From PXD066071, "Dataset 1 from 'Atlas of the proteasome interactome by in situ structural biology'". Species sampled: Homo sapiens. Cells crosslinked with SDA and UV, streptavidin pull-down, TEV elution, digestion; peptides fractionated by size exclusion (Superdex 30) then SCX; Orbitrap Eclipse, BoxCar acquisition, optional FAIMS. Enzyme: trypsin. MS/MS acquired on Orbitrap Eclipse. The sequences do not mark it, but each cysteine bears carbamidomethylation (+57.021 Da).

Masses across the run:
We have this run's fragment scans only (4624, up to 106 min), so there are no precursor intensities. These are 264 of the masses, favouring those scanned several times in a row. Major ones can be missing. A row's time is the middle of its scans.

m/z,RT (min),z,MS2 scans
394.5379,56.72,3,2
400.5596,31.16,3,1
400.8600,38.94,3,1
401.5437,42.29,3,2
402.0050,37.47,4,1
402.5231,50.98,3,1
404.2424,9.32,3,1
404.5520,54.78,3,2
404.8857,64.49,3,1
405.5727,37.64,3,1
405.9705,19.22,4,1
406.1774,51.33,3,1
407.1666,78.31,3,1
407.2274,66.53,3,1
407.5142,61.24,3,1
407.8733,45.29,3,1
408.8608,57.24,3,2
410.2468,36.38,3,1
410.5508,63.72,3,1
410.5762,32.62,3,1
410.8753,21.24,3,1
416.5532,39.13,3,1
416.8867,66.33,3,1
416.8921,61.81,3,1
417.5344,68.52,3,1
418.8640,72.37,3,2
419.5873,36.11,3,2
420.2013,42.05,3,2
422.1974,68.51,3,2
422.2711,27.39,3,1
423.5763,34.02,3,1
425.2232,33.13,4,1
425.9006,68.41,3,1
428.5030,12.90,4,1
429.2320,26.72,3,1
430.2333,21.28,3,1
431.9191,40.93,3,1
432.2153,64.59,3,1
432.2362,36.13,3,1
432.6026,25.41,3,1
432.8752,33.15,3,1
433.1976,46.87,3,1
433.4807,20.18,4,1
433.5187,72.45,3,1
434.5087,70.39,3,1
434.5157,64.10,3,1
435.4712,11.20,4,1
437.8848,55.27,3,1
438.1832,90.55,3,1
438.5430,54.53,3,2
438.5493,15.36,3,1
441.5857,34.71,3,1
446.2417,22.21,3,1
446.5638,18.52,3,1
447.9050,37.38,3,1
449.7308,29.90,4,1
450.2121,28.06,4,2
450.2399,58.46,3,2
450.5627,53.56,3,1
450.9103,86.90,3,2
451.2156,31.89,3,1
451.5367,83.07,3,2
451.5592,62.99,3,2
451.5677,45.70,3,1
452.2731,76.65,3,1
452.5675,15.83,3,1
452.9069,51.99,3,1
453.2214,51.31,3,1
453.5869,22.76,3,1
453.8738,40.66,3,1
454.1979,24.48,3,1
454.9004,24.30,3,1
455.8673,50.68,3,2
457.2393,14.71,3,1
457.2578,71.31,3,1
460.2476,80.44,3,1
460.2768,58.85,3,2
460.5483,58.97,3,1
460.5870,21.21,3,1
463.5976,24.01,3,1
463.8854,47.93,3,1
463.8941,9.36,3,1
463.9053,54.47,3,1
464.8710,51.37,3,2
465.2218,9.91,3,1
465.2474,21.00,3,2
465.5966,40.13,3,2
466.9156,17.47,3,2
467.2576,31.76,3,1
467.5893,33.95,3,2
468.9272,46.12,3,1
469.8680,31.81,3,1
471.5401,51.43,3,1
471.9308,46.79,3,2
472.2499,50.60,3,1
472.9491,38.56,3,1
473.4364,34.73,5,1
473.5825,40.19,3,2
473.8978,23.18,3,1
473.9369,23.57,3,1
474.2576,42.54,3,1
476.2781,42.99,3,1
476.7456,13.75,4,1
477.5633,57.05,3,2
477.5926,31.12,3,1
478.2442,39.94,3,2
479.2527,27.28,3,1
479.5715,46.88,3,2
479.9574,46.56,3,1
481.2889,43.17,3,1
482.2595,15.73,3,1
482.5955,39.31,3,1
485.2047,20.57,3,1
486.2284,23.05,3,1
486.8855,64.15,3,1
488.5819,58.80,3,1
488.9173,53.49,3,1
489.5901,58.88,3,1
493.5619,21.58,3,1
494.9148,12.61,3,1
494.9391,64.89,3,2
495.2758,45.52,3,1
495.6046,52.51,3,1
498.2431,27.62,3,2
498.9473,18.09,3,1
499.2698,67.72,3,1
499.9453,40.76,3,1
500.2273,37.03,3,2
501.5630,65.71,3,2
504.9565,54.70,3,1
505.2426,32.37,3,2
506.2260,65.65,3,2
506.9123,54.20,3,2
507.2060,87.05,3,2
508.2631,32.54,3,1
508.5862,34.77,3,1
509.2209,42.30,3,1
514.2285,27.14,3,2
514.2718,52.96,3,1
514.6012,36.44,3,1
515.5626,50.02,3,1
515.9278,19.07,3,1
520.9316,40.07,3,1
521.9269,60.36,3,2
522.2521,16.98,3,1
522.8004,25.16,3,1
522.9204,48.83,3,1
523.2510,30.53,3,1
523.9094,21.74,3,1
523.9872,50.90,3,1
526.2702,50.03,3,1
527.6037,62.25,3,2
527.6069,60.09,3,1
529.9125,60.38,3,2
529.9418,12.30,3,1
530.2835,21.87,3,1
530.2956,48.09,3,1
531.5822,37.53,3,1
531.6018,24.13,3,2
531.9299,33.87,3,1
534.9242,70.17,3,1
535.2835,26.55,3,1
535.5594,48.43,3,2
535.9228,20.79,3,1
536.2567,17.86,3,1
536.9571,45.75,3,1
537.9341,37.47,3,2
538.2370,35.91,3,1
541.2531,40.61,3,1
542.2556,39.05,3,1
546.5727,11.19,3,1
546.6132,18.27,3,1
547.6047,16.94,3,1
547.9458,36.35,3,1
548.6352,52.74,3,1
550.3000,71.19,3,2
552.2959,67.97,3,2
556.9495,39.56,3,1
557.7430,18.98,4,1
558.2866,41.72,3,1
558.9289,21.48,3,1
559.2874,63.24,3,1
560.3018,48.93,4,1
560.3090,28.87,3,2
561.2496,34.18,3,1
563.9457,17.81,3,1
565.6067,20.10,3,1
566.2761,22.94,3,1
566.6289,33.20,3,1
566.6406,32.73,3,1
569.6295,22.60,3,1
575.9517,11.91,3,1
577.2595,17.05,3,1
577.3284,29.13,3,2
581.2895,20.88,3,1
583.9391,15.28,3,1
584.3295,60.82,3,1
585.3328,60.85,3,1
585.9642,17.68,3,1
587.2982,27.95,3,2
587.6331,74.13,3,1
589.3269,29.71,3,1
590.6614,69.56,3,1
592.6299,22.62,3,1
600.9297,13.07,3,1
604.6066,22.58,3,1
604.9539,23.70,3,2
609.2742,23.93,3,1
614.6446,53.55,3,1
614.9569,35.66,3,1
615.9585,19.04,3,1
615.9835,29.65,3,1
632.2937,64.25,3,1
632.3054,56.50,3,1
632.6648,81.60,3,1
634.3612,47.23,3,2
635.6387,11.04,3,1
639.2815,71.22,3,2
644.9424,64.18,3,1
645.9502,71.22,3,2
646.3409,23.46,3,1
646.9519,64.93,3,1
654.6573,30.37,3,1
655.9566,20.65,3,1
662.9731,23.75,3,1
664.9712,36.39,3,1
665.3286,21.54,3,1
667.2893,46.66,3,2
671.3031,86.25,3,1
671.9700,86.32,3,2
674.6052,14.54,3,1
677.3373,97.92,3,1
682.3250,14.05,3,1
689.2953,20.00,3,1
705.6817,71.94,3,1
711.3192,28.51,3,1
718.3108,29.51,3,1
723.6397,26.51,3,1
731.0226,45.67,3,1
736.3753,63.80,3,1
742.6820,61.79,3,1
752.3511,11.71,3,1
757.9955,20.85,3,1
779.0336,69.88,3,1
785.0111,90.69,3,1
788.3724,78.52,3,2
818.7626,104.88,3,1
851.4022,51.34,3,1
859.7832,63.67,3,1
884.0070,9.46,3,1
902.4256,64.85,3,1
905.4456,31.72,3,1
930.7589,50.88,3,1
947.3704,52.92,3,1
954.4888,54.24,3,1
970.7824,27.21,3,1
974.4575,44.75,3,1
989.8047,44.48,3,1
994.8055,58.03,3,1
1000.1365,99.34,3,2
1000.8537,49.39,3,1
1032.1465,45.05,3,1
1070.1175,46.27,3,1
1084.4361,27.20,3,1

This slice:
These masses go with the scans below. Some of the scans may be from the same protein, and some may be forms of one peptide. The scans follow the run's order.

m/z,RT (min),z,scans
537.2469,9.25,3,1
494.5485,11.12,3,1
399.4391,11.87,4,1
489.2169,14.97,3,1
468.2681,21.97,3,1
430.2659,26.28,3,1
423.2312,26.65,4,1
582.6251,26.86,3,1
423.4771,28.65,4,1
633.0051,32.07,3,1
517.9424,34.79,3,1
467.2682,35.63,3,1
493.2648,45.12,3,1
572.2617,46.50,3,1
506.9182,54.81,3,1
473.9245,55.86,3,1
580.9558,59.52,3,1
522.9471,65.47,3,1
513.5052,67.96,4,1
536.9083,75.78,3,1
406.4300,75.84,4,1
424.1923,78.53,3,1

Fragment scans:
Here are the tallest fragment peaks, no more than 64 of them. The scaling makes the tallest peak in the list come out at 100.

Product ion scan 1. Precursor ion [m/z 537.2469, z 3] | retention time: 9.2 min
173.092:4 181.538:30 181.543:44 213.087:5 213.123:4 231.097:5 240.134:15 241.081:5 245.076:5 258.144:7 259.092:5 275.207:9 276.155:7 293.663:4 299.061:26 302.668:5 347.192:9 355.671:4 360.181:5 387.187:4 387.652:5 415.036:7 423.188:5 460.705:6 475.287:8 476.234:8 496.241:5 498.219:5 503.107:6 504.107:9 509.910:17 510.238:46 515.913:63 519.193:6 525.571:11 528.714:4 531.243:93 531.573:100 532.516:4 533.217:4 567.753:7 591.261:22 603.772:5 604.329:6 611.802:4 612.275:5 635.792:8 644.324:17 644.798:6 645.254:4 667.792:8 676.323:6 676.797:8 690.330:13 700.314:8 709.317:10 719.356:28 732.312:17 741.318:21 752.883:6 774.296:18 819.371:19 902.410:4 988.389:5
Top candidate: KEEEKM[Oxidation]EVDEAEK (very strong)
Protein: 26S proteasome non-ATPase regulatory subunit 1 (PSMD1, Q99460)
What each peak is: {"prec-NH3+++": 531.573, "prec-H2O+++": 531.243, "prec-CH4SO+++": 515.913, "b8++": 510.238, "y5": 591.261, "y12++": 741.318, "y7": 819.371, "b5": 644.324, "b12++": 732.312, "b2-H2O": 240.134, "y6": 690.330, "y12-CH4SO++": 709.317, "y3": 347.192, "y11++": 676.797, "y4": 476.234, "b11++": 667.792, "b2": 258.144, "y2": 276.155, "b9++": 567.753, "y11-CH4SO++": 644.798, "b7++": 460.705, "int. EE-H2O": 241.081, "b4-H2O": 498.219, "y10++": 612.275, "int. DE": 245.076, "int. EE-CO": 231.097, "int. EE": 259.092, "y8-CH4SO": 902.410, "b3": 387.187}

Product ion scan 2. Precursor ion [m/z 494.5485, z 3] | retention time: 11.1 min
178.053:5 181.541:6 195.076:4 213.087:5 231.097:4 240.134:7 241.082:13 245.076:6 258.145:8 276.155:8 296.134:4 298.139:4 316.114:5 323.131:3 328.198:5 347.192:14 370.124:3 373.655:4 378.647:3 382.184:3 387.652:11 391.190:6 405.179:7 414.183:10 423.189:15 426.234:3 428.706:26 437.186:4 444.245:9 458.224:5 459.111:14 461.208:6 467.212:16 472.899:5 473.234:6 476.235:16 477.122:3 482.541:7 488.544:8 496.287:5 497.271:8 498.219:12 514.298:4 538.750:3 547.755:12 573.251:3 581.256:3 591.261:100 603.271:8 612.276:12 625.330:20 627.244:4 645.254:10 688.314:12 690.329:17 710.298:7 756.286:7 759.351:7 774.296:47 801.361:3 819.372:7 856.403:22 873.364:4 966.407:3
Against scan 1, the neutral mass is about 128.10 Da lighter. Shared peaks include that scan's y2, y3, y4, y5, y6, y7 and y10++.
Top candidate: EEEKM[Oxidation]EVDEAEK (very strong)
Protein: 26S proteasome non-ATPase regulatory subunit 1 (PSMD1, Q99460)
What each peak is: {"y5": 591.261, "b6-H2O": 774.296, "y6": 690.329, "y4": 476.235, "y3": 347.192, "b2-H2O": 241.082, "y10++": 612.276, "y9++": 547.755, "b4-H2O": 498.219, "b6-H2O++": 387.652, "b5-H2O": 645.254, "y10-H2O++": 603.271, "y2-H2O": 258.145, "y2": 276.155, "prec-H2O+++": 488.544, "int. EKM[Oxidation]": 405.179, "y7": 819.372, "int. DE": 245.076, "y4-H2O": 458.224, "int. DEA": 316.114, "y5++": 296.134, "b7-H2O++": 437.186, "a2": 231.097, "b7-H2O": 873.364, "y9-H2O++": 538.750, "y8": 966.407, "b3-H2O": 370.124, "y5-H2O": 573.251, "y7-H2O": 801.361, "b5-H2O++": 323.131}
Further peaks fit a co-eluting peptide: KAQPAQPADEPAEK [z=3] - b3 328.198, y4 444.245, b5 496.287, y6 688.314, y7 759.351, y8 856.403

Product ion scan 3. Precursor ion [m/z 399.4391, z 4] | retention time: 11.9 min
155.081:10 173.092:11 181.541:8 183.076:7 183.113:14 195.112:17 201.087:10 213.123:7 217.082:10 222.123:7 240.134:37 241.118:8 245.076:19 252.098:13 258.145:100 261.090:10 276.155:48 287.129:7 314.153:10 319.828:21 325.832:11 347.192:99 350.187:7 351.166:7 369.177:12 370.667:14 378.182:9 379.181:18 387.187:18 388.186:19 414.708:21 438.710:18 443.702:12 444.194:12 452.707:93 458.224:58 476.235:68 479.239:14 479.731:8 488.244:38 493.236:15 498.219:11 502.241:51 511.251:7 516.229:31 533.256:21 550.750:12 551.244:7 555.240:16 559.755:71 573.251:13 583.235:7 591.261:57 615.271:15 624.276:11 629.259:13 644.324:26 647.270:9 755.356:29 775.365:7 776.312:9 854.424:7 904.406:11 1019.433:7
Top candidate: KEEEKMEVDEAEK at M+1 (very strong)
Protein: 26S proteasome non-ATPase regulatory subunit 1 (PSMD1, Q99460)
What each peak is: {"b2": 258.145, "y3": 347.192, "b7++": 452.707, "b9++": 559.755, "y4": 476.235, "y4-H2O": 458.224, "y5": 591.261, "b8++": 502.241, "y2": 276.155, "b2-H2O": 240.134, "b4": 516.229, "b5": 644.324, "b6++": 388.186, "int. DE": 245.076, "b3": 387.187, "b6-H2O++": 379.181, "b8-H2O++": 493.236, "b10-H2O++": 615.271, "y5-H2O": 573.251, "b3-H2O": 369.177, "b7-H2O++": 443.702, "b7-NH3++": 444.194, "b9-H2O++": 550.750, "int. EA-CO": 173.092, "b4-H2O": 498.219, "b7": 904.406, "b10++": 624.276, "int. ME": 261.090, "int. DE-CO": 217.082, "int. EA": 201.087, "b5-NH3++": 314.153, "b2-NH3": 241.118, "y5-H2O++": 287.129, "b9-NH3++": 551.244, "b6": 775.365, "int. EA-H2O": 183.076}

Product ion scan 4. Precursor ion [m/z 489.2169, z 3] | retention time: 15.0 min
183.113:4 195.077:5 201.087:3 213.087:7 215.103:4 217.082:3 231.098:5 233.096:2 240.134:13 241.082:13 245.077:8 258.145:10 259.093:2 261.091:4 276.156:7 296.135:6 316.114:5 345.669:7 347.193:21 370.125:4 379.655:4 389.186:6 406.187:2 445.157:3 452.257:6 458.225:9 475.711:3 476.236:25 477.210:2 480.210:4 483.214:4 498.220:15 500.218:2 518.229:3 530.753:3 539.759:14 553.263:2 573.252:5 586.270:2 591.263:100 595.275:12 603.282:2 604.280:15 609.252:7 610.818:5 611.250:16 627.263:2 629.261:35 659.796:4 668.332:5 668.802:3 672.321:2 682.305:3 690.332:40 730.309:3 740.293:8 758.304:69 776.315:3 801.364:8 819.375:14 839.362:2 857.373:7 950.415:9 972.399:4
Against scan 2, this peptide measures about 15.99 Da lighter. Recurring here: that scan's y2, y3, y4, y5, y5++, y6 and y7. Moved by the same mass, divided by the ion's charge: scan 2's y8 to 950.415, y9++ to 539.759, y10++ to 604.280.
Top candidate: EEEKMEVDEAEK (very strong)
Protein: 26S proteasome non-ATPase regulatory subunit 1 (PSMD1, Q99460)
What each peak is: {"y5": 591.263, "b6-H2O": 758.304, "y6": 690.332, "b5-H2O": 629.261, "y4": 476.236, "y3": 347.193, "b4-H2O": 498.220, "y10++": 604.280, "y9++": 539.759, "y7": 819.375, "b2-H2O": 241.082, "y10-H2O++": 595.275, "y2-H2O": 258.145, "y8": 950.415, "y4-H2O": 458.225, "y7-H2O": 801.364, "int. DE": 245.077, "y2": 276.156, "y6++": 345.669, "b7-H2O": 857.373, "y5++": 296.135, "int. EKM": 389.186, "int. DEA": 316.114, "y5-H2O": 573.252, "a2": 231.098, "b6-H2O++": 379.655, "b8-H2O": 972.399, "y11-H2O++": 659.796, "int. ME": 261.091, "prec-H2O+++": 483.214, "int. VD": 215.103, "b3-H2O": 370.125, "y9-H2O++": 530.753, "int. DEAE": 445.157, "int. DE-CO": 217.082, "int. EEKM": 518.229, "b6": 776.315, "int. EA": 201.087, "y11++": 668.802, "y8++": 475.711, "y6-H2O": 672.321, "b2": 259.093, "int. ME-CO": 233.096}

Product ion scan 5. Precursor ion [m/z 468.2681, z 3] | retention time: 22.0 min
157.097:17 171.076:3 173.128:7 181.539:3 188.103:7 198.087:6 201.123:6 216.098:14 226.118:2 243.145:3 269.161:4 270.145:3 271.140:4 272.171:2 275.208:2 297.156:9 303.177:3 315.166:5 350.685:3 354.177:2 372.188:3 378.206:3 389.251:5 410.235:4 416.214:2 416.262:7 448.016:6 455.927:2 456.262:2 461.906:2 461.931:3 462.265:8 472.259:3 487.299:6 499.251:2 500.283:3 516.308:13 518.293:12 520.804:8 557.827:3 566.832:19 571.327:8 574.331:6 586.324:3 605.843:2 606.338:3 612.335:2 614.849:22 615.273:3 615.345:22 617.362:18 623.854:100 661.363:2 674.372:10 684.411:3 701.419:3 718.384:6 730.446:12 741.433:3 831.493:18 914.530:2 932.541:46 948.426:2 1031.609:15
Top candidate: GVNTVTTLVENKK (very strong)
Protein: Large ribosomal subunit protein eL8 (RPL7A, P62424)
What each peak is: {"y11++": 623.854, "y8": 932.541, "y11-NH3++": 615.345, "y11-H2O++": 614.849, "y10++": 566.832, "y5": 617.362, "y7": 831.493, "b2": 157.097, "y9": 1031.609, "int. NT": 216.098, "y9++": 516.308, "y6": 730.446, "y4": 518.293, "int. VNT-H2O": 297.156, "prec-H2O+++": 462.265, "int. NT-CO": 188.103, "int. TV-CO": 173.128, "int. TV": 201.123, "int. NT-H2O": 198.087, "y3": 389.251, "int. VNT": 315.166, "b3": 271.140, "y10-H2O++": 557.827, "b4": 372.188, "y4-H2O": 500.283, "a3": 243.145, "int. NTVT": 416.214, "b4-H2O": 354.177, "y8-H2O": 914.530, "y2": 275.208}

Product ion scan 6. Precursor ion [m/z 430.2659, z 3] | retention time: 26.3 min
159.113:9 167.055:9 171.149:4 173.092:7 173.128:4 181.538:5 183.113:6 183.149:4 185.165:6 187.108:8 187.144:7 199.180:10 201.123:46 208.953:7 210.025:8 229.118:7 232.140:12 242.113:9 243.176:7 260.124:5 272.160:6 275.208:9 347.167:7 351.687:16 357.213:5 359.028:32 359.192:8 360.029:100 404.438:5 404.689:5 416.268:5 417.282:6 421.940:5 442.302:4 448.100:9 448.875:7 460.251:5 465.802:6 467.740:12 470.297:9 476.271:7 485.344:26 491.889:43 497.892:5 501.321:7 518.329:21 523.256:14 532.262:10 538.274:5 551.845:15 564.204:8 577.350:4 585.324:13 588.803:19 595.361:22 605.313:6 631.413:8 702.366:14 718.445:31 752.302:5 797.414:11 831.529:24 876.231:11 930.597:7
Top candidate: VSTAVLSITAKAK (very strong)
Protein: 26S proteasome non-ATPase regulatory subunit 1 (PSMD1, Q99460)
What each peak is: {"y2-NH3": 201.123, "y7": 718.445, "y8": 831.529, "y12++": 595.361, "y5": 518.329, "y11++": 551.845, "a2": 159.113, "int. STA-H2O": 242.113, "b2": 187.108, "y6": 631.413, "b4": 359.192, "y10++": 501.321, "y9": 930.597, "y9++": 465.802, "int. TAV": 272.160, "y4": 417.282, "int. STA": 260.124, "y8++": 416.268}

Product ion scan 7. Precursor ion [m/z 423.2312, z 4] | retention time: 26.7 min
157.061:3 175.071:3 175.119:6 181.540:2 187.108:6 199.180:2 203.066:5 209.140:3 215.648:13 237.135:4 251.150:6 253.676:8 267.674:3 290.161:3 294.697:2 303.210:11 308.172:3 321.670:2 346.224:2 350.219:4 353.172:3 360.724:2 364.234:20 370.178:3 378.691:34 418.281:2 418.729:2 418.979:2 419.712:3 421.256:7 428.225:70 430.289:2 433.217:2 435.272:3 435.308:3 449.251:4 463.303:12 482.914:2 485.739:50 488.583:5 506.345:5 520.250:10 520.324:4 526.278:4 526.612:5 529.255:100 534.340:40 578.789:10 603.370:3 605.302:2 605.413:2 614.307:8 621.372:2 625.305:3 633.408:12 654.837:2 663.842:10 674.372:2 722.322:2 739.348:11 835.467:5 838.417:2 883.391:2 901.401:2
Top candidate: LLHVAVSDVND[Dehydrated]DVRR (weak) or LLHVAVSDVNDD[Dehydrated]VRR (weak)
Protein: 26S proteasome non-ATPase regulatory subunit 1 (PSMD1, Q99460)
What each peak is (best match): {"y9++": 529.255, "y7++": 428.225, "y8++": 485.739, "b5": 534.340, "y6++": 378.691, "b3": 364.234, "y3++": 215.648, "b6": 633.408, "b4": 463.303, "y6-NH3": 739.348, "y10++": 578.789, "y9-H2O++": 520.250, "y12++": 663.842, "y11++": 614.307, "int. LHVA": 421.256, "int. VS": 187.108, "int. LH": 251.150, "y1": 175.119, "a5": 506.345, "y14+++ isotope": 526.612, "y13+++": 488.583, "int. SD": 203.066, "b8": 835.467, "int. HV": 237.135, "y14+++": 526.278, "int. LHV": 350.219, "b5++": 267.674, "int. HVA": 308.172, "y5-NH3": 625.305, "y9+++": 353.172, "y6-NH3++": 370.178, "y7-NH3++": 419.712, "int. HV-CO": 209.140, "int. SD-CO": 175.071, "a4": 435.308, "prec-NH3++++": 418.979, "prec-H2O++++": 418.729, "y11-H2O++": 605.302, "a2": 199.180, "a6": 605.413, "b3-H2O": 346.224, "y5++": 321.670, "y3": 430.289, "y12-H2O++": 654.837, "b7++": 360.724, "y7-NH3": 838.417}

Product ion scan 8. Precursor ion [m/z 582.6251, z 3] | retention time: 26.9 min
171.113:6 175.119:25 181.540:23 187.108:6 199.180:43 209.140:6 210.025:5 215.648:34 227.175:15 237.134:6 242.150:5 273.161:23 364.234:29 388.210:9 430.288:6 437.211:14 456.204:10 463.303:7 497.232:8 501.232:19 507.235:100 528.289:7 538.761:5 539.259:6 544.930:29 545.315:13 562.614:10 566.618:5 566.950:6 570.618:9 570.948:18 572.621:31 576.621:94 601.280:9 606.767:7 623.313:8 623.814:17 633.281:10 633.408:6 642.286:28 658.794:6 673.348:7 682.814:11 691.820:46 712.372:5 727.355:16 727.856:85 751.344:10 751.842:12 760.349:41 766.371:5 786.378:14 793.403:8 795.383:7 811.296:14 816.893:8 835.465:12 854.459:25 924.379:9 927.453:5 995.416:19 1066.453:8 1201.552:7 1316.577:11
Top candidate: LLHVAVSDVNDDVRR and a calcium ion in place of two protons (+37.947 Da), position not fixed by the fragments (strong)
Protein: 26S proteasome non-ATPase regulatory subunit 1 (PSMD1, Q99460)
What each peak is: {"y13+++": 507.235, "prec-H2O+++": 576.621, "y12++": 691.820, "a2": 199.180, "y13++": 760.349, "y3++": 215.648, "b3": 364.234, "y14+++": 544.930, "y11++": 642.286, "y1": 175.119, "y4++": 273.161, "b2": 227.175, "b8++": 437.211, "b14++": 786.378, "y4": 545.315, "y13-NH3++": 751.842, "b12": 1316.577, "y12-H2O++": 682.814, "y11-H2O++": 633.281, "y13-H2O++": 751.344, "b11++": 601.280, "y14++": 816.893, "b4": 463.303, "b11": 1201.552, "y10++": 606.767, "y4-NH3": 528.289, "b6": 633.408, "y3": 430.288, "b12++": 658.794, "int. VS": 187.108, "int. VA": 171.113, "int. HV-CO": 209.140, "int. HV": 237.134}

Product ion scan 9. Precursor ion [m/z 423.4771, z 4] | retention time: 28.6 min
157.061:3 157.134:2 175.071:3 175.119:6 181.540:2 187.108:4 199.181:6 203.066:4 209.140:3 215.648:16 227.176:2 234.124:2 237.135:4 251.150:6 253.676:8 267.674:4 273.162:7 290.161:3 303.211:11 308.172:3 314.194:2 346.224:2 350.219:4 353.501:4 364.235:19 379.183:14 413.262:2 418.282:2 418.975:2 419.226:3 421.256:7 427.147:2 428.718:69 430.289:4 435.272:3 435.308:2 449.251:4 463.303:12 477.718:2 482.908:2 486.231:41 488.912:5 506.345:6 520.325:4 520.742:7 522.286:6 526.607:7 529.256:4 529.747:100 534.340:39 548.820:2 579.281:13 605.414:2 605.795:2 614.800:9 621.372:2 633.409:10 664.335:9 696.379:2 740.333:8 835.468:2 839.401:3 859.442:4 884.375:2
Against scan 8, the neutral mass is about 54.97 Da lighter. Recurring here: scan 8's b2, b3, b4, b6, y1, y3, y3++ and y4++. Shifted by that mass, divided by the ion's charge: scan 8's y10++ to 579.281, y11++ to 614.800, y12++ to 664.335, y13+++ to 488.912, y14+++ to 526.607.
Top candidate: LLHVAVSDVN[Ammonia-loss]DDVRR (moderate)
Protein: 26S proteasome non-ATPase regulatory subunit 1 (PSMD1, Q99460), if the peptide is right
What each peak is: {"y9++": 529.747, "y7++": 428.718, "y8++": 486.231, "b5": 534.340, "b3": 364.235, "y3++": 215.648, "y6++": 379.183, "y10++": 579.281, "b4": 463.303, "b6": 633.409, "y12++": 664.335, "y11++": 614.800, "y6-NH3": 740.333, "y9-H2O++": 520.742, "y4++": 273.162, "int. LHVA": 421.256, "y14+++": 526.607, "int. LH": 251.150, "y1": 175.119, "a2": 199.181, "a5": 506.345, "y13+++": 488.912, "y9+++": 353.501, "int. HV": 237.135, "int. VS": 187.108, "int. LHV": 350.219, "y3": 430.289, "int. SD": 203.066, "b5++": 267.674, "int. HVA": 308.172, "int. HV-CO": 209.140, "y7-NH3": 839.401, "prec-NH3++++": 419.226, "int. SD-CO": 175.071, "a4": 435.308, "prec-H2O++++": 418.975, "int. DVN[Ammonia-loss]D": 427.147, "y11-H2O++": 605.795, "y3-NH3": 413.262, "b2": 227.176, "y8-NH3++": 477.718, "b3-H2O": 346.224, "y2-NH3": 314.194, "a6": 605.414, "b8": 835.468}

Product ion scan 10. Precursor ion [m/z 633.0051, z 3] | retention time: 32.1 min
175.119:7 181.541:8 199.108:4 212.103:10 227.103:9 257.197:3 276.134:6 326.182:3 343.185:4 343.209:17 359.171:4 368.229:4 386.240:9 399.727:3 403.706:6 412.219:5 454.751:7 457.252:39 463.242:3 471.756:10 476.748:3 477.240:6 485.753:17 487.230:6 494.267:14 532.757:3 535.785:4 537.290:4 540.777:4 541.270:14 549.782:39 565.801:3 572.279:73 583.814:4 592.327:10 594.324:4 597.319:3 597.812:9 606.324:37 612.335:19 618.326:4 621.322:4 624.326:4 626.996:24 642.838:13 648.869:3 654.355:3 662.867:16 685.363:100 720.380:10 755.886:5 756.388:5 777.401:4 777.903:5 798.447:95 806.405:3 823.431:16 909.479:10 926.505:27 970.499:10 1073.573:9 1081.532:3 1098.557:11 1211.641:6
Top candidate: not identified

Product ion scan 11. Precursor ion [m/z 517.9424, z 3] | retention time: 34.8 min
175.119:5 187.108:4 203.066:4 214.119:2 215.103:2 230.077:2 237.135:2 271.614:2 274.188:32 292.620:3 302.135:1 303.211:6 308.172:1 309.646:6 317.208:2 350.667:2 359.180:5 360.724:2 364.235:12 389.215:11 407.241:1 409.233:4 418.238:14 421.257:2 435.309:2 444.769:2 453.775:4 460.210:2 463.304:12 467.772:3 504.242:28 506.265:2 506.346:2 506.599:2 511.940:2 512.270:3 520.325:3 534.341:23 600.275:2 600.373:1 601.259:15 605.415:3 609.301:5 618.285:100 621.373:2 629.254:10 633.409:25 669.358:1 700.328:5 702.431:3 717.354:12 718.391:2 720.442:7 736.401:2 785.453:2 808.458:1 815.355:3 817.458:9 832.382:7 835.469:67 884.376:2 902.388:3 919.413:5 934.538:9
Against scan 8, the neutral mass is about 194.05 Da lighter. The peaks in common include that scan's b3, b4, b6 and y1.
Top candidate: LLHVAVSDVNDDVR (very strong)
Protein: 26S proteasome non-ATPase regulatory subunit 1 (PSMD1, Q99460)
What each peak is: {"y5": 618.285, "b8": 835.469, "y2": 274.188, "y4": 504.242, "b6": 633.409, "b5": 534.341, "y5-NH3": 601.259, "b8++": 418.238, "y6": 717.354, "b3": 364.235, "b4": 463.304, "y3": 389.215, "b8-H2O": 817.458, "b9": 934.538, "y7": 832.382, "b7": 720.442, "y5++": 309.646, "y6++": 359.180, "y8": 919.413, "y1": 175.119, "y6-NH3": 700.328, "int. VS": 187.108, "int. SD": 203.066, "b8-H2O++": 409.233, "prec-NH3+++": 512.270, "y7-NH3": 815.355, "b7-H2O": 702.431, "b9++": 467.772, "y8-NH3": 902.388, "a6": 605.415, "int. HV": 237.135, "b6++": 317.208, "a5": 506.346, "b7++": 360.724, "y6-NH3++": 350.667, "prec-H2O+++": 511.940, "y8++": 460.210, "a4": 435.309, "int. LHVA": 421.257, "int. VN": 214.119, "int. ND": 230.077, "int. DV": 215.103, "y5-H2O": 600.275, "int. HVAV": 407.241, "int. VSD": 302.135, "int. HVA": 308.172}

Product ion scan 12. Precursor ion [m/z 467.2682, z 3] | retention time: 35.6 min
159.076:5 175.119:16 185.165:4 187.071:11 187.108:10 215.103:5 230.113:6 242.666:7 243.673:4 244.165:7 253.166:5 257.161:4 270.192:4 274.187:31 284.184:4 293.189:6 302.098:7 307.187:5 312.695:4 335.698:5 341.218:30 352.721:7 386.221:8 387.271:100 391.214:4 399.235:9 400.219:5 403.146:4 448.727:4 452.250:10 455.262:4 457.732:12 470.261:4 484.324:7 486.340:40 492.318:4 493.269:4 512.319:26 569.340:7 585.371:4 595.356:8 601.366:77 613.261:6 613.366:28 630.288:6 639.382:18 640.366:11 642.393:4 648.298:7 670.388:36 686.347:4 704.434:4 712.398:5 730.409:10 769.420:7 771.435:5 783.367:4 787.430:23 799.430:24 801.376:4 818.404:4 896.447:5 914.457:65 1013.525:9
Top candidate: LRELTGEDVLVR (very strong)
Protein: 26S proteasome non-ATPase regulatory subunit 5 (PSMD5, Q16401)
What each peak is: {"y3": 387.271, "y5": 601.366, "b8": 914.457, "y4": 486.340, "b6": 670.388, "y2": 274.187, "b5": 613.366, "b4": 512.319, "b7": 799.430, "y7": 787.430, "y1": 175.119, "b8++": 457.732, "int. GE": 187.071, "int. DV-CO": 187.108, "y6": 730.409, "b9": 1013.525, "b3": 399.235, "b5-H2O": 595.356, "y7-H2O": 769.420, "a4": 484.324, "int. GED": 302.098, "b5++": 307.187, "b7++": 400.219, "b8-H2O": 896.447, "b2-NH3": 253.166, "int. TG": 159.076, "b6++": 335.698, "int. DV": 215.103, "a7": 771.435, "y6-H2O": 712.398, "a5": 585.371, "b7-H2O++": 391.214, "b8-H2O++": 448.727, "b2": 270.192, "y2-NH3": 257.161, "y4++": 243.673, "a6": 642.393, "int. TGED": 403.146}

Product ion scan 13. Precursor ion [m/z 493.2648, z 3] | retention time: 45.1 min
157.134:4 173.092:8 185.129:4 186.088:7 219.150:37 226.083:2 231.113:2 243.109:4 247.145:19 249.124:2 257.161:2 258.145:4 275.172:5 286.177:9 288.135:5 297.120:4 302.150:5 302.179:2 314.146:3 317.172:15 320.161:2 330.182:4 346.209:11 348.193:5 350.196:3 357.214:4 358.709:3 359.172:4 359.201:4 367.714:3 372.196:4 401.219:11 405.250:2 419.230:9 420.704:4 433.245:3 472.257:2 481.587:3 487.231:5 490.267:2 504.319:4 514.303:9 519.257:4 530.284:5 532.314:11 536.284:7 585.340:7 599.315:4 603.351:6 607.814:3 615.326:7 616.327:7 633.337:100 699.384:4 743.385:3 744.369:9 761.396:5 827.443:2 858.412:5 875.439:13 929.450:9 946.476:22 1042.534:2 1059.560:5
Top candidate: VFTAIANQPW[Trp->Kynurenin]AQK (strong)
Protein: 26S proteasome non-ATPase regulatory subunit 5 (PSMD5, Q16401)
What each peak is: {"y5": 633.337, "a2": 219.150, "y8": 946.476, "b2": 247.145, "y5++": 317.172, "y7": 875.439, "y3": 346.209, "b5": 532.314, "b4-H2O": 401.219, "b4": 419.230, "y6-NH3": 744.369, "y8-NH3": 929.450, "b5-H2O": 514.303, "int. TAI": 286.177, "int. TA": 173.092, "y11++": 616.327, "int. AN": 186.088, "y4": 536.284, "b6-H2O": 585.340, "b6": 603.351, "y9": 1059.560, "b3": 348.193, "int. FTA-H2O": 302.150, "y7-NH3": 858.412, "int. QPW[Trp->Kynurenin]A": 487.231, "y2": 275.172, "y6": 761.396, "y9++": 530.284, "int. PW[Trp->Kynurenin]": 288.135, "int. NQ": 243.109, "b3-H2O": 330.182, "y2-NH3": 258.145, "int. AI-CO": 157.134, "b7-H2O": 699.384, "int. AI": 185.129, "a5": 504.319, "y4-NH3": 519.257, "int. TAIA": 357.214, "int. PW[Trp->Kynurenin]A": 359.172, "int. FTAI": 433.245, "int. ANQ": 314.146, "y11-NH3++": 607.814, "int. FTA": 320.161, "y2-H2O": 257.161, "int. FT": 249.124, "int. FT-H2O": 231.113, "b8-H2O": 827.443, "y9-NH3": 1042.534}

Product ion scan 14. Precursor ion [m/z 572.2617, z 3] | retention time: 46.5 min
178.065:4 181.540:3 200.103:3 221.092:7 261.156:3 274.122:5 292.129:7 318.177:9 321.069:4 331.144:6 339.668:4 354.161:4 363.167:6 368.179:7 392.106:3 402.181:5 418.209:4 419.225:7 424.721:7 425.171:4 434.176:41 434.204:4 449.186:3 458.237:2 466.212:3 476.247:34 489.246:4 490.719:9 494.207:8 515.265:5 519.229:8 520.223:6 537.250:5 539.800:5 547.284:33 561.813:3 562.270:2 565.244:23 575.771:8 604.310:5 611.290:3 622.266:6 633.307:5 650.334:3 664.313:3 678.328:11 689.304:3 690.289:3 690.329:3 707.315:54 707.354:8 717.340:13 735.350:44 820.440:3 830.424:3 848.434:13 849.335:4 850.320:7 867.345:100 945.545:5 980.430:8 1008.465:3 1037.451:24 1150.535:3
Top candidate: YGAAMALGICCAGTGNK (very strong)
Protein: 26S proteasome non-ATPase regulatory subunit 1 (PSMD1, Q99460)
What each peak is: {"y8": 867.345, "y7": 707.315, "b8": 735.350, "y8++": 434.176, "y5": 476.247, "y6": 547.284, "y10": 1037.451, "b6": 565.244, "b9": 848.434, "b8-H2O": 717.340, "b7": 678.328, "y9++": 490.719, "y3": 318.177, "b5": 494.207, "a8": 707.354, "y10++": 519.229, "y9": 980.430, "y11++": 575.771, "y4": 419.225, "y8-NH3": 850.320, "b2": 221.092, "b3": 292.129, "b4": 363.167, "int. GIC": 331.144, "a6": 537.250, "b3-H2O": 274.122, "y8-H2O": 849.335, "y7++": 354.161, "y8-H2O++": 425.171, "int. CC": 321.069, "y7-NH3": 690.289, "y2": 261.156, "a7": 650.334, "y12++": 611.290, "int. GAA": 200.103, "b10": 1008.465, "int. CCA": 392.106, "y7-H2O": 689.304, "y11": 1150.535, "b9-H2O": 830.424, "a9": 820.440, "a5": 466.212, "y5-H2O": 458.237}

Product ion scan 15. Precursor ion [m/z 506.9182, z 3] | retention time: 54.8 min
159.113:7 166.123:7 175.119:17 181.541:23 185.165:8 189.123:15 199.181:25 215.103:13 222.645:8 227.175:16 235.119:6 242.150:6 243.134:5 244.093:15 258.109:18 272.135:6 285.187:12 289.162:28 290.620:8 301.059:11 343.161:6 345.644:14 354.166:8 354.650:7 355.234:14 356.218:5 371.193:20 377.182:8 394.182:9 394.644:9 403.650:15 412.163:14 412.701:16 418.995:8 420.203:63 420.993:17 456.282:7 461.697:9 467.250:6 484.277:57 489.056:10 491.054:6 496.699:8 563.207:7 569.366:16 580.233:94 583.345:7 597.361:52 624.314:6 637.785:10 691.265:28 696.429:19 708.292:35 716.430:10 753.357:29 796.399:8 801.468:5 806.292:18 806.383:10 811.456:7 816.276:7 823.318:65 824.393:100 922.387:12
Top candidate: LLQEIVDQCMNR (very strong)
Protein: Serine palmitoyltransferase 1 (SPTLC1, O15269)
What each peak is: {"y4": 580.233, "y6": 823.318, "y3": 420.203, "b4": 484.277, "b5": 597.361, "y5": 708.292, "y5-NH3": 691.265, "y2": 289.162, "a2": 199.181, "int. LQE": 371.193, "b6": 696.429, "y6-NH3": 806.292, "int. QE": 258.109, "y1": 175.119, "b2": 227.175, "a5": 569.366, "int. DQ": 244.093, "y6-NH3++": 403.650, "b3": 355.234, "y6++": 412.163, "int. VD": 215.103, "y7": 922.387, "y10-H2O++": 637.785, "y7++": 461.697, "y4++": 290.620, "y5++": 354.650, "a4": 456.282, "b7": 811.456, "y4-NH3": 563.207, "y2-NH3": 272.135, "b4-NH3": 467.250, "int. LQ": 242.150, "int. VDQ": 343.161, "int. EI": 243.134}

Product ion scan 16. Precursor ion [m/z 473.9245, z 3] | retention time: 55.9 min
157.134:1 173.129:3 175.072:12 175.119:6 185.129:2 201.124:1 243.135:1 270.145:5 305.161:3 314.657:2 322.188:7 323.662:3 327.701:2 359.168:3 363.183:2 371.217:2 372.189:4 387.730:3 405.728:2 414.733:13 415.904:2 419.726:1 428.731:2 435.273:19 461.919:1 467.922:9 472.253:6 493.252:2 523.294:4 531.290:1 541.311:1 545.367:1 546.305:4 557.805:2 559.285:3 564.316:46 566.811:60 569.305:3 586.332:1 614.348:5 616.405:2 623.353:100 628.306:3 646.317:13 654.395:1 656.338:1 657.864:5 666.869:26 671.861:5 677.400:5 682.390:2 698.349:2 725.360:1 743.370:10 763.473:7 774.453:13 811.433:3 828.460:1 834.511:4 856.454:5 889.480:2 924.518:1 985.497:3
Top candidate: SSLSRDPLELFR (very strong)
Protein: 26S proteasome non-ATPase regulatory subunit 5 (PSMD5, Q16401)
What each peak is: {"y10++": 623.353, "y9++": 566.811, "y4": 564.316, "y11++": 666.869, "y3": 435.273, "y6": 774.453, "b6": 646.317, "b2": 175.072, "b7": 743.370, "prec-H2O+++": 467.922, "y2": 322.188, "int. LSRD": 472.253, "y1": 175.119, "b3-H2O": 270.145, "y11-H2O++": 657.864, "y5": 677.400, "y10-H2O++": 614.348, "b8": 856.454, "y8++": 523.294, "b7++": 372.189, "y4-H2O": 546.305, "b6++": 323.662, "y6++": 387.730, "b6-H2O": 628.306, "y2-NH3": 305.161, "int. SRD": 359.168, "int. SL-CO": 173.129, "b9": 985.497, "b8++": 428.731, "y10+++": 415.904, "y9-H2O++": 557.805, "y7": 889.480, "b6-H2O++": 314.657, "b9++": 493.252, "b7-H2O++": 363.183, "int. LE": 243.135, "b5": 531.290, "a8": 828.460, "b7-H2O": 725.360, "int. SL": 201.124, "b8-H2O++": 419.726}

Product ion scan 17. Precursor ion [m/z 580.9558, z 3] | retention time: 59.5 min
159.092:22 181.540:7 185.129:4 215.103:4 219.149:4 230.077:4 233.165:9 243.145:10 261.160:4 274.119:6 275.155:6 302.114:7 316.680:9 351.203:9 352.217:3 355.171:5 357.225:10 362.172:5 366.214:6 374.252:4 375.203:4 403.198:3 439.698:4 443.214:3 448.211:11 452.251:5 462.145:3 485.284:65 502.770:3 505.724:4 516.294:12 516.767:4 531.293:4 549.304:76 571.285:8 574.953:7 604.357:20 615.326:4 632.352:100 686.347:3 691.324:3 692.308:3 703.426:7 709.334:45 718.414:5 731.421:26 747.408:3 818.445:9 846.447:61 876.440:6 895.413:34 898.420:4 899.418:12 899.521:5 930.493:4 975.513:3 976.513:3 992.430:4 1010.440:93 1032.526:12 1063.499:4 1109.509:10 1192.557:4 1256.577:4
Top candidate: RSIQFVDWCPTGFK (very strong)
Protein: Tubulin alpha-1B chain (TUBA1B, P68363) (or a close relative)
What each peak is: {"b5": 632.352, "y8": 1010.440, "y5": 549.304, "b4": 485.284, "b7": 846.447, "y6": 709.334, "y7": 895.413, "b6": 731.421, "imm. W": 159.092, "a5": 604.357, "b8": 1032.526, "y7++": 448.211, "b3": 357.225, "y9": 1109.509, "b4++": 243.145, "b5++": 316.680, "y3": 351.203, "prec-H2O+++": 574.953, "a6": 703.426, "int. DW": 302.114, "b6++": 366.214, "int. DW-CO": 274.119, "y5++": 275.155, "int. FVD": 362.172, "y4": 452.251, "y6++": 355.171, "b9": 1192.557, "int. VD": 215.103, "y5-H2O": 531.293, "b8++": 516.767, "y8-H2O": 992.430, "y7-NH3++": 439.698, "int. QFV": 375.203, "b5-NH3": 615.326, "y10": 1256.577, "y8++": 505.724, "int. DWC": 462.145, "y6-H2O": 691.324, "int. PTGF": 403.198, "y6-NH3": 692.308}

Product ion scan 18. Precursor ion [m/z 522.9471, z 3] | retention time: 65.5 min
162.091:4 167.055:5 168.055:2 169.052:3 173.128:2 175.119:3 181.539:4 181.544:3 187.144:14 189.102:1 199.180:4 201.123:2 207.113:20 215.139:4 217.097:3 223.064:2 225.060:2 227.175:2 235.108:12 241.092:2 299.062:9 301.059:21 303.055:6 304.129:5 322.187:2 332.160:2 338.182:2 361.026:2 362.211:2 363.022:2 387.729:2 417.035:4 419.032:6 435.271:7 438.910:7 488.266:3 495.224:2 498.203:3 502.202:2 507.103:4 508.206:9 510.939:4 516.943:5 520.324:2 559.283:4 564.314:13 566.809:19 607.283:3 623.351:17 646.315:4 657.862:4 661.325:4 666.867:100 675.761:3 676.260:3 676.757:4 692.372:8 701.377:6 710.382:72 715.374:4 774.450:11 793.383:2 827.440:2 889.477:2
Compared with scan 16, this peptide measures about 147.07 Da heavier. Recurring here: scan 16's y3, y4, y6, y6++, y7, y9++, y10++ and y11++. Moved by the same mass: scan 16's b6 to 793.383 (b7 here).
Top candidate: FSSLSRDPLELFR (very strong)
Protein: 26S proteasome non-ATPase regulatory subunit 5 (PSMD5, Q16401)
What each peak is: {"y11++": 666.867, "y12++": 710.382, "a2": 207.113, "y9++": 566.809, "y10++": 623.351, "y4": 564.314, "b2": 235.108, "y6": 774.450, "y3": 435.271, "y12-H2O++": 701.377, "prec-H2O+++": 516.943, "b3-H2O": 304.129, "b6-NH3": 661.325, "y11-H2O++": 657.862, "b2-H2O": 217.097, "y1": 175.119, "y2": 322.187, "b7": 793.383, "y6++": 387.729, "y7": 889.477, "int. SL-CO": 173.128, "int. SL": 201.123}

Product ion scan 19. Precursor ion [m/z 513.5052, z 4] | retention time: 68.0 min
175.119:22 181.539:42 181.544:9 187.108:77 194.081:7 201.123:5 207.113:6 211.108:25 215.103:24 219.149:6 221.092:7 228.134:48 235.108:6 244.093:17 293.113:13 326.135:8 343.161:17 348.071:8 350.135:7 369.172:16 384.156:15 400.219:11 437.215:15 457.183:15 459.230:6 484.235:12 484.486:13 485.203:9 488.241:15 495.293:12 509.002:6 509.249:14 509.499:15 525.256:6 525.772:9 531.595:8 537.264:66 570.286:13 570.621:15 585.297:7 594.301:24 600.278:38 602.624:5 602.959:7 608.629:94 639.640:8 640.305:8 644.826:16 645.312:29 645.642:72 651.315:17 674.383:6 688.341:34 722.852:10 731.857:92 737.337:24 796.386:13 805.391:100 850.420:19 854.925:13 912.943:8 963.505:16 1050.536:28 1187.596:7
Top candidate: VQDVFSSTHSLLHYFDR (very strong)
Protein: Anaphase-promoting complex subunit 5 (ANAPC5, Q9UJX4)
What each peak is: {"y13++": 805.391, "y15+++": 608.629, "y12++": 731.857, "int. DV-CO": 187.108, "y13+++": 537.264, "b2": 228.134, "y4": 600.278, "y11++": 688.341, "y8": 1050.536, "b2-NH3": 211.108, "int. DV": 215.103, "y5": 737.337, "y9++": 594.301, "y1": 175.119, "y6": 850.420, "int. QD": 244.093, "b3": 343.161, "y16+++": 651.315, "y5++": 369.172, "y7": 963.505, "y10++": 644.826, "prec-NH3++++ isotope": 509.499, "y12+++": 488.241, "y14+++ isotope": 570.621, "y3": 437.215, "prec-NH3++++": 509.249, "y13-H2O++": 796.386, "y14+++": 570.286, "y14++": 854.925, "y12-H2O++": 722.852, "y8++": 525.772, "b3-NH3": 326.135, "y9": 1187.596, "y9-H2O++": 585.297, "int. FS": 235.108, "y11+++": 459.230, "prec-H2O++++": 509.002, "int. FS-CO": 207.113, "int. SL": 201.123}

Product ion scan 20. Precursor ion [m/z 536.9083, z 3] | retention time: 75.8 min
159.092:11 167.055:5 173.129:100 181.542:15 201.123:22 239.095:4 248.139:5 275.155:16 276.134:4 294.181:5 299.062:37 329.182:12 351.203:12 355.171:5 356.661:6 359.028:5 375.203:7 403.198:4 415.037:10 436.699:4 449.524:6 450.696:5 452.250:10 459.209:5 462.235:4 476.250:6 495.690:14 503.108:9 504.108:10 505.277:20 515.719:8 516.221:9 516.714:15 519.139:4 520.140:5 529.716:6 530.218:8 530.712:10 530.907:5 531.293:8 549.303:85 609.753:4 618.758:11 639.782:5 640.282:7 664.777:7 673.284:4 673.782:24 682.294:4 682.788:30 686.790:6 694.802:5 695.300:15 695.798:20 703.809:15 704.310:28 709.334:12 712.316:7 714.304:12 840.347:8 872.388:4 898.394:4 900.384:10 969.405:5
Against scan 17, this peptide measures about 132.14 Da lighter. Recurring here: that scan's y3, y4, y5, y5++, y6 and y6++. Moved by the same mass: scan 17's b7 to 714.304 (b6 here), b8 to 900.384 (b7 here).
Top candidate: SIQFVDWCPTGFK plus an aluminium ion in place of three protons (+23.958 Da), site not determined (strong)
Protein: Tubulin alpha-1B chain (TUBA1B, P68363) (or a close relative)
What each peak is: {"a2": 173.129, "y5": 549.303, "b2": 201.123, "y11-H2O++": 695.798, "y5++": 275.155, "y3": 351.203, "b3": 329.182, "y6": 709.334, "b6": 714.304, "imm. W": 159.092, "b7": 900.384, "y4": 452.250, "y5-H2O": 531.293, "int. QFV": 375.203, "b4": 476.250, "prec-H2O+++": 530.907, "y2": 294.181, "int. QF-CO": 248.139, "y6++": 355.171, "int. PTGF": 403.198, "int. QF": 276.134, "a7": 872.388}

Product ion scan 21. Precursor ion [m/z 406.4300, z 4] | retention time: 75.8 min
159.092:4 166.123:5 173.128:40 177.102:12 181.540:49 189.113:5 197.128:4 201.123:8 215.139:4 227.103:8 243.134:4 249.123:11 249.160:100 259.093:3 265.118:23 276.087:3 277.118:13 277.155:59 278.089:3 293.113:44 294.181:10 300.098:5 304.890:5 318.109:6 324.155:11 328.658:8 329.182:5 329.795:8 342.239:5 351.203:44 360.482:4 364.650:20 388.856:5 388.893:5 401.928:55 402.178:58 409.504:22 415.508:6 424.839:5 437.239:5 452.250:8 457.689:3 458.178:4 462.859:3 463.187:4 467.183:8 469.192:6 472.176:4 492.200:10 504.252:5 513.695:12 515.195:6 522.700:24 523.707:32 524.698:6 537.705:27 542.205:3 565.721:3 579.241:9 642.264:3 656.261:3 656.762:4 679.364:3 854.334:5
Compared with scan 20, this peptide measures about 13.99 Da heavier. Shared peaks include that scan's b2, b3, y2, y3 and y4.
Top candidate: SIQFVDWCPTGFK with a calcium ion in place of two protons (+37.947 Da) (unlocalised) (strong)
Protein: Tubulin alpha-1B chain (TUBA1B, P68363) (or a close relative)
What each peak is: {"y2-NH3": 277.155, "prec-H2O++++ isotope": 402.178, "prec-H2O++++": 401.928, "y3": 351.203, "a2": 173.128, "y2": 294.181, "y4": 452.250, "b2": 201.123, "y8++": 524.698, "b3": 329.182, "imm. W": 159.092, "y9-NH3++": 565.721}

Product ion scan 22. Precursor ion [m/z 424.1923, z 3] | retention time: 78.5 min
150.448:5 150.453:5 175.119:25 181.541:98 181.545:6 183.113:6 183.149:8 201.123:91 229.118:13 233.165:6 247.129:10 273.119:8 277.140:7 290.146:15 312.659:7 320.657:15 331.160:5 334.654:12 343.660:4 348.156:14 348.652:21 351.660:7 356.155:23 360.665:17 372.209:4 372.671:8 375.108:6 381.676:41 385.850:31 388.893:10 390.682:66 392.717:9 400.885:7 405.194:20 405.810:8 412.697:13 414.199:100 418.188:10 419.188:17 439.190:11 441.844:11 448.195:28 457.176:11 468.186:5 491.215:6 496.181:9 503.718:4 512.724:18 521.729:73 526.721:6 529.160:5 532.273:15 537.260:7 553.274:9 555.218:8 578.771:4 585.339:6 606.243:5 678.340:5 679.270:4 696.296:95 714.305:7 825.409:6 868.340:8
Top candidate: DLFDPIIEDR and a calcium ion in place of two protons (+37.947 Da), position not fixed by the fragments (strong)
Protein: Creatine kinase B-type (CKB, P12277)
What each peak is: {"a2": 201.123, "y8++": 521.729, "y9+++": 385.850, "y7++": 448.195, "y1": 175.119, "y8-H2O++": 512.724, "y3": 419.188, "y4": 532.273, "y2": 290.146, "y8+++": 348.156, "b2": 229.118, "y7-H2O++": 439.190, "prec-H2O+++": 418.188, "y2-NH3": 273.119, "b4": 529.160}

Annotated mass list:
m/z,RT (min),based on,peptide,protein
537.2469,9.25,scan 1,KEEEKM[Oxidation]EVDEAEK,PSMD1
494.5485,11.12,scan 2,EEEKM[Oxidation]EVDEAEK,PSMD1
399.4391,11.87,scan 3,KEEEKMEVDEAEK at M+1,PSMD1
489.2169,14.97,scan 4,EEEKMEVDEAEK,PSMD1
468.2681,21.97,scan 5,GVNTVTTLVENKK,RPL7A
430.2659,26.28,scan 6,VSTAVLSITAKAK,PSMD1
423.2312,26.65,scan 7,LLHVAVSDVND[Dehydrated]DVRR (site uncertain),PSMD1
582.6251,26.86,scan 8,"LLHVAVSDVNDDVRR plus a calcium ion in place of two protons (+37.947 Da), site not determined",PSMD1
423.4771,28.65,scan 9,LLHVAVSDVN[Ammonia-loss]DDVRR (uncertain),"PSMD1, if the peptide is right"
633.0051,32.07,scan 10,unlabelled,-
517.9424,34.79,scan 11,LLHVAVSDVNDDVR,PSMD1
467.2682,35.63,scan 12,LRELTGEDVLVR,PSMD5
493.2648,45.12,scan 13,VFTAIANQPW[Trp->Kynurenin]AQK,PSMD5
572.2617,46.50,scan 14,YGAAMALGICCAGTGNK,PSMD1
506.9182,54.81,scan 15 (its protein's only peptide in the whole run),LLQEIVDQCMNR,SPTLC1 (rests on one peptide)
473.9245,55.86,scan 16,SSLSRDPLELFR,PSMD5
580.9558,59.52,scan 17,RSIQFVDWCPTGFK,TUBA1B (or a close relative)
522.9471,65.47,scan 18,FSSLSRDPLELFR,PSMD5
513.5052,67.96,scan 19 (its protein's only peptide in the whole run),VQDVFSSTHSLLHYFDR,ANAPC5 (rests on one peptide)
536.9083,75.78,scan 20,"SIQFVDWCPTGFK plus an aluminium ion in place of three protons (+23.958 Da), site not determined",TUBA1B (or a close relative)
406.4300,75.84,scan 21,"SIQFVDWCPTGFK plus a calcium ion in place of two protons (+37.947 Da), site not determined",TUBA1B (or a close relative)
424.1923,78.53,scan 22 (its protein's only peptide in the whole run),DLFDPIIEDR with a calcium ion in place of two protons (+37.947 Da) (unlocalised),CKB (rests on one peptide)

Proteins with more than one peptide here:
- Scans 1, 2, 3, 4, 6, 7, 8, 11 and 14: 6 peptides of 26S proteasome non-ATPase regulatory subunit 1 (PSMD1, Q99460). These scans cover residues 602-616, 650-666, 828-840 and 849-861 of its 953 residues. Scan 9 may belong here too.
- Scans 12, 13, 16 and 18: 4 peptides of 26S proteasome non-ATPase regulatory subunit 5 (PSMD5, Q16401). These scans cover residues 213-224, 388-400 and 417-429 of its 504 residues.
- Scans 17, 20 and 21: 2 peptides of Tubulin alpha-1B chain (TUBA1B, P68363). These scans cover residues 339-352 of its 451 residues. Each could also come from a close relative.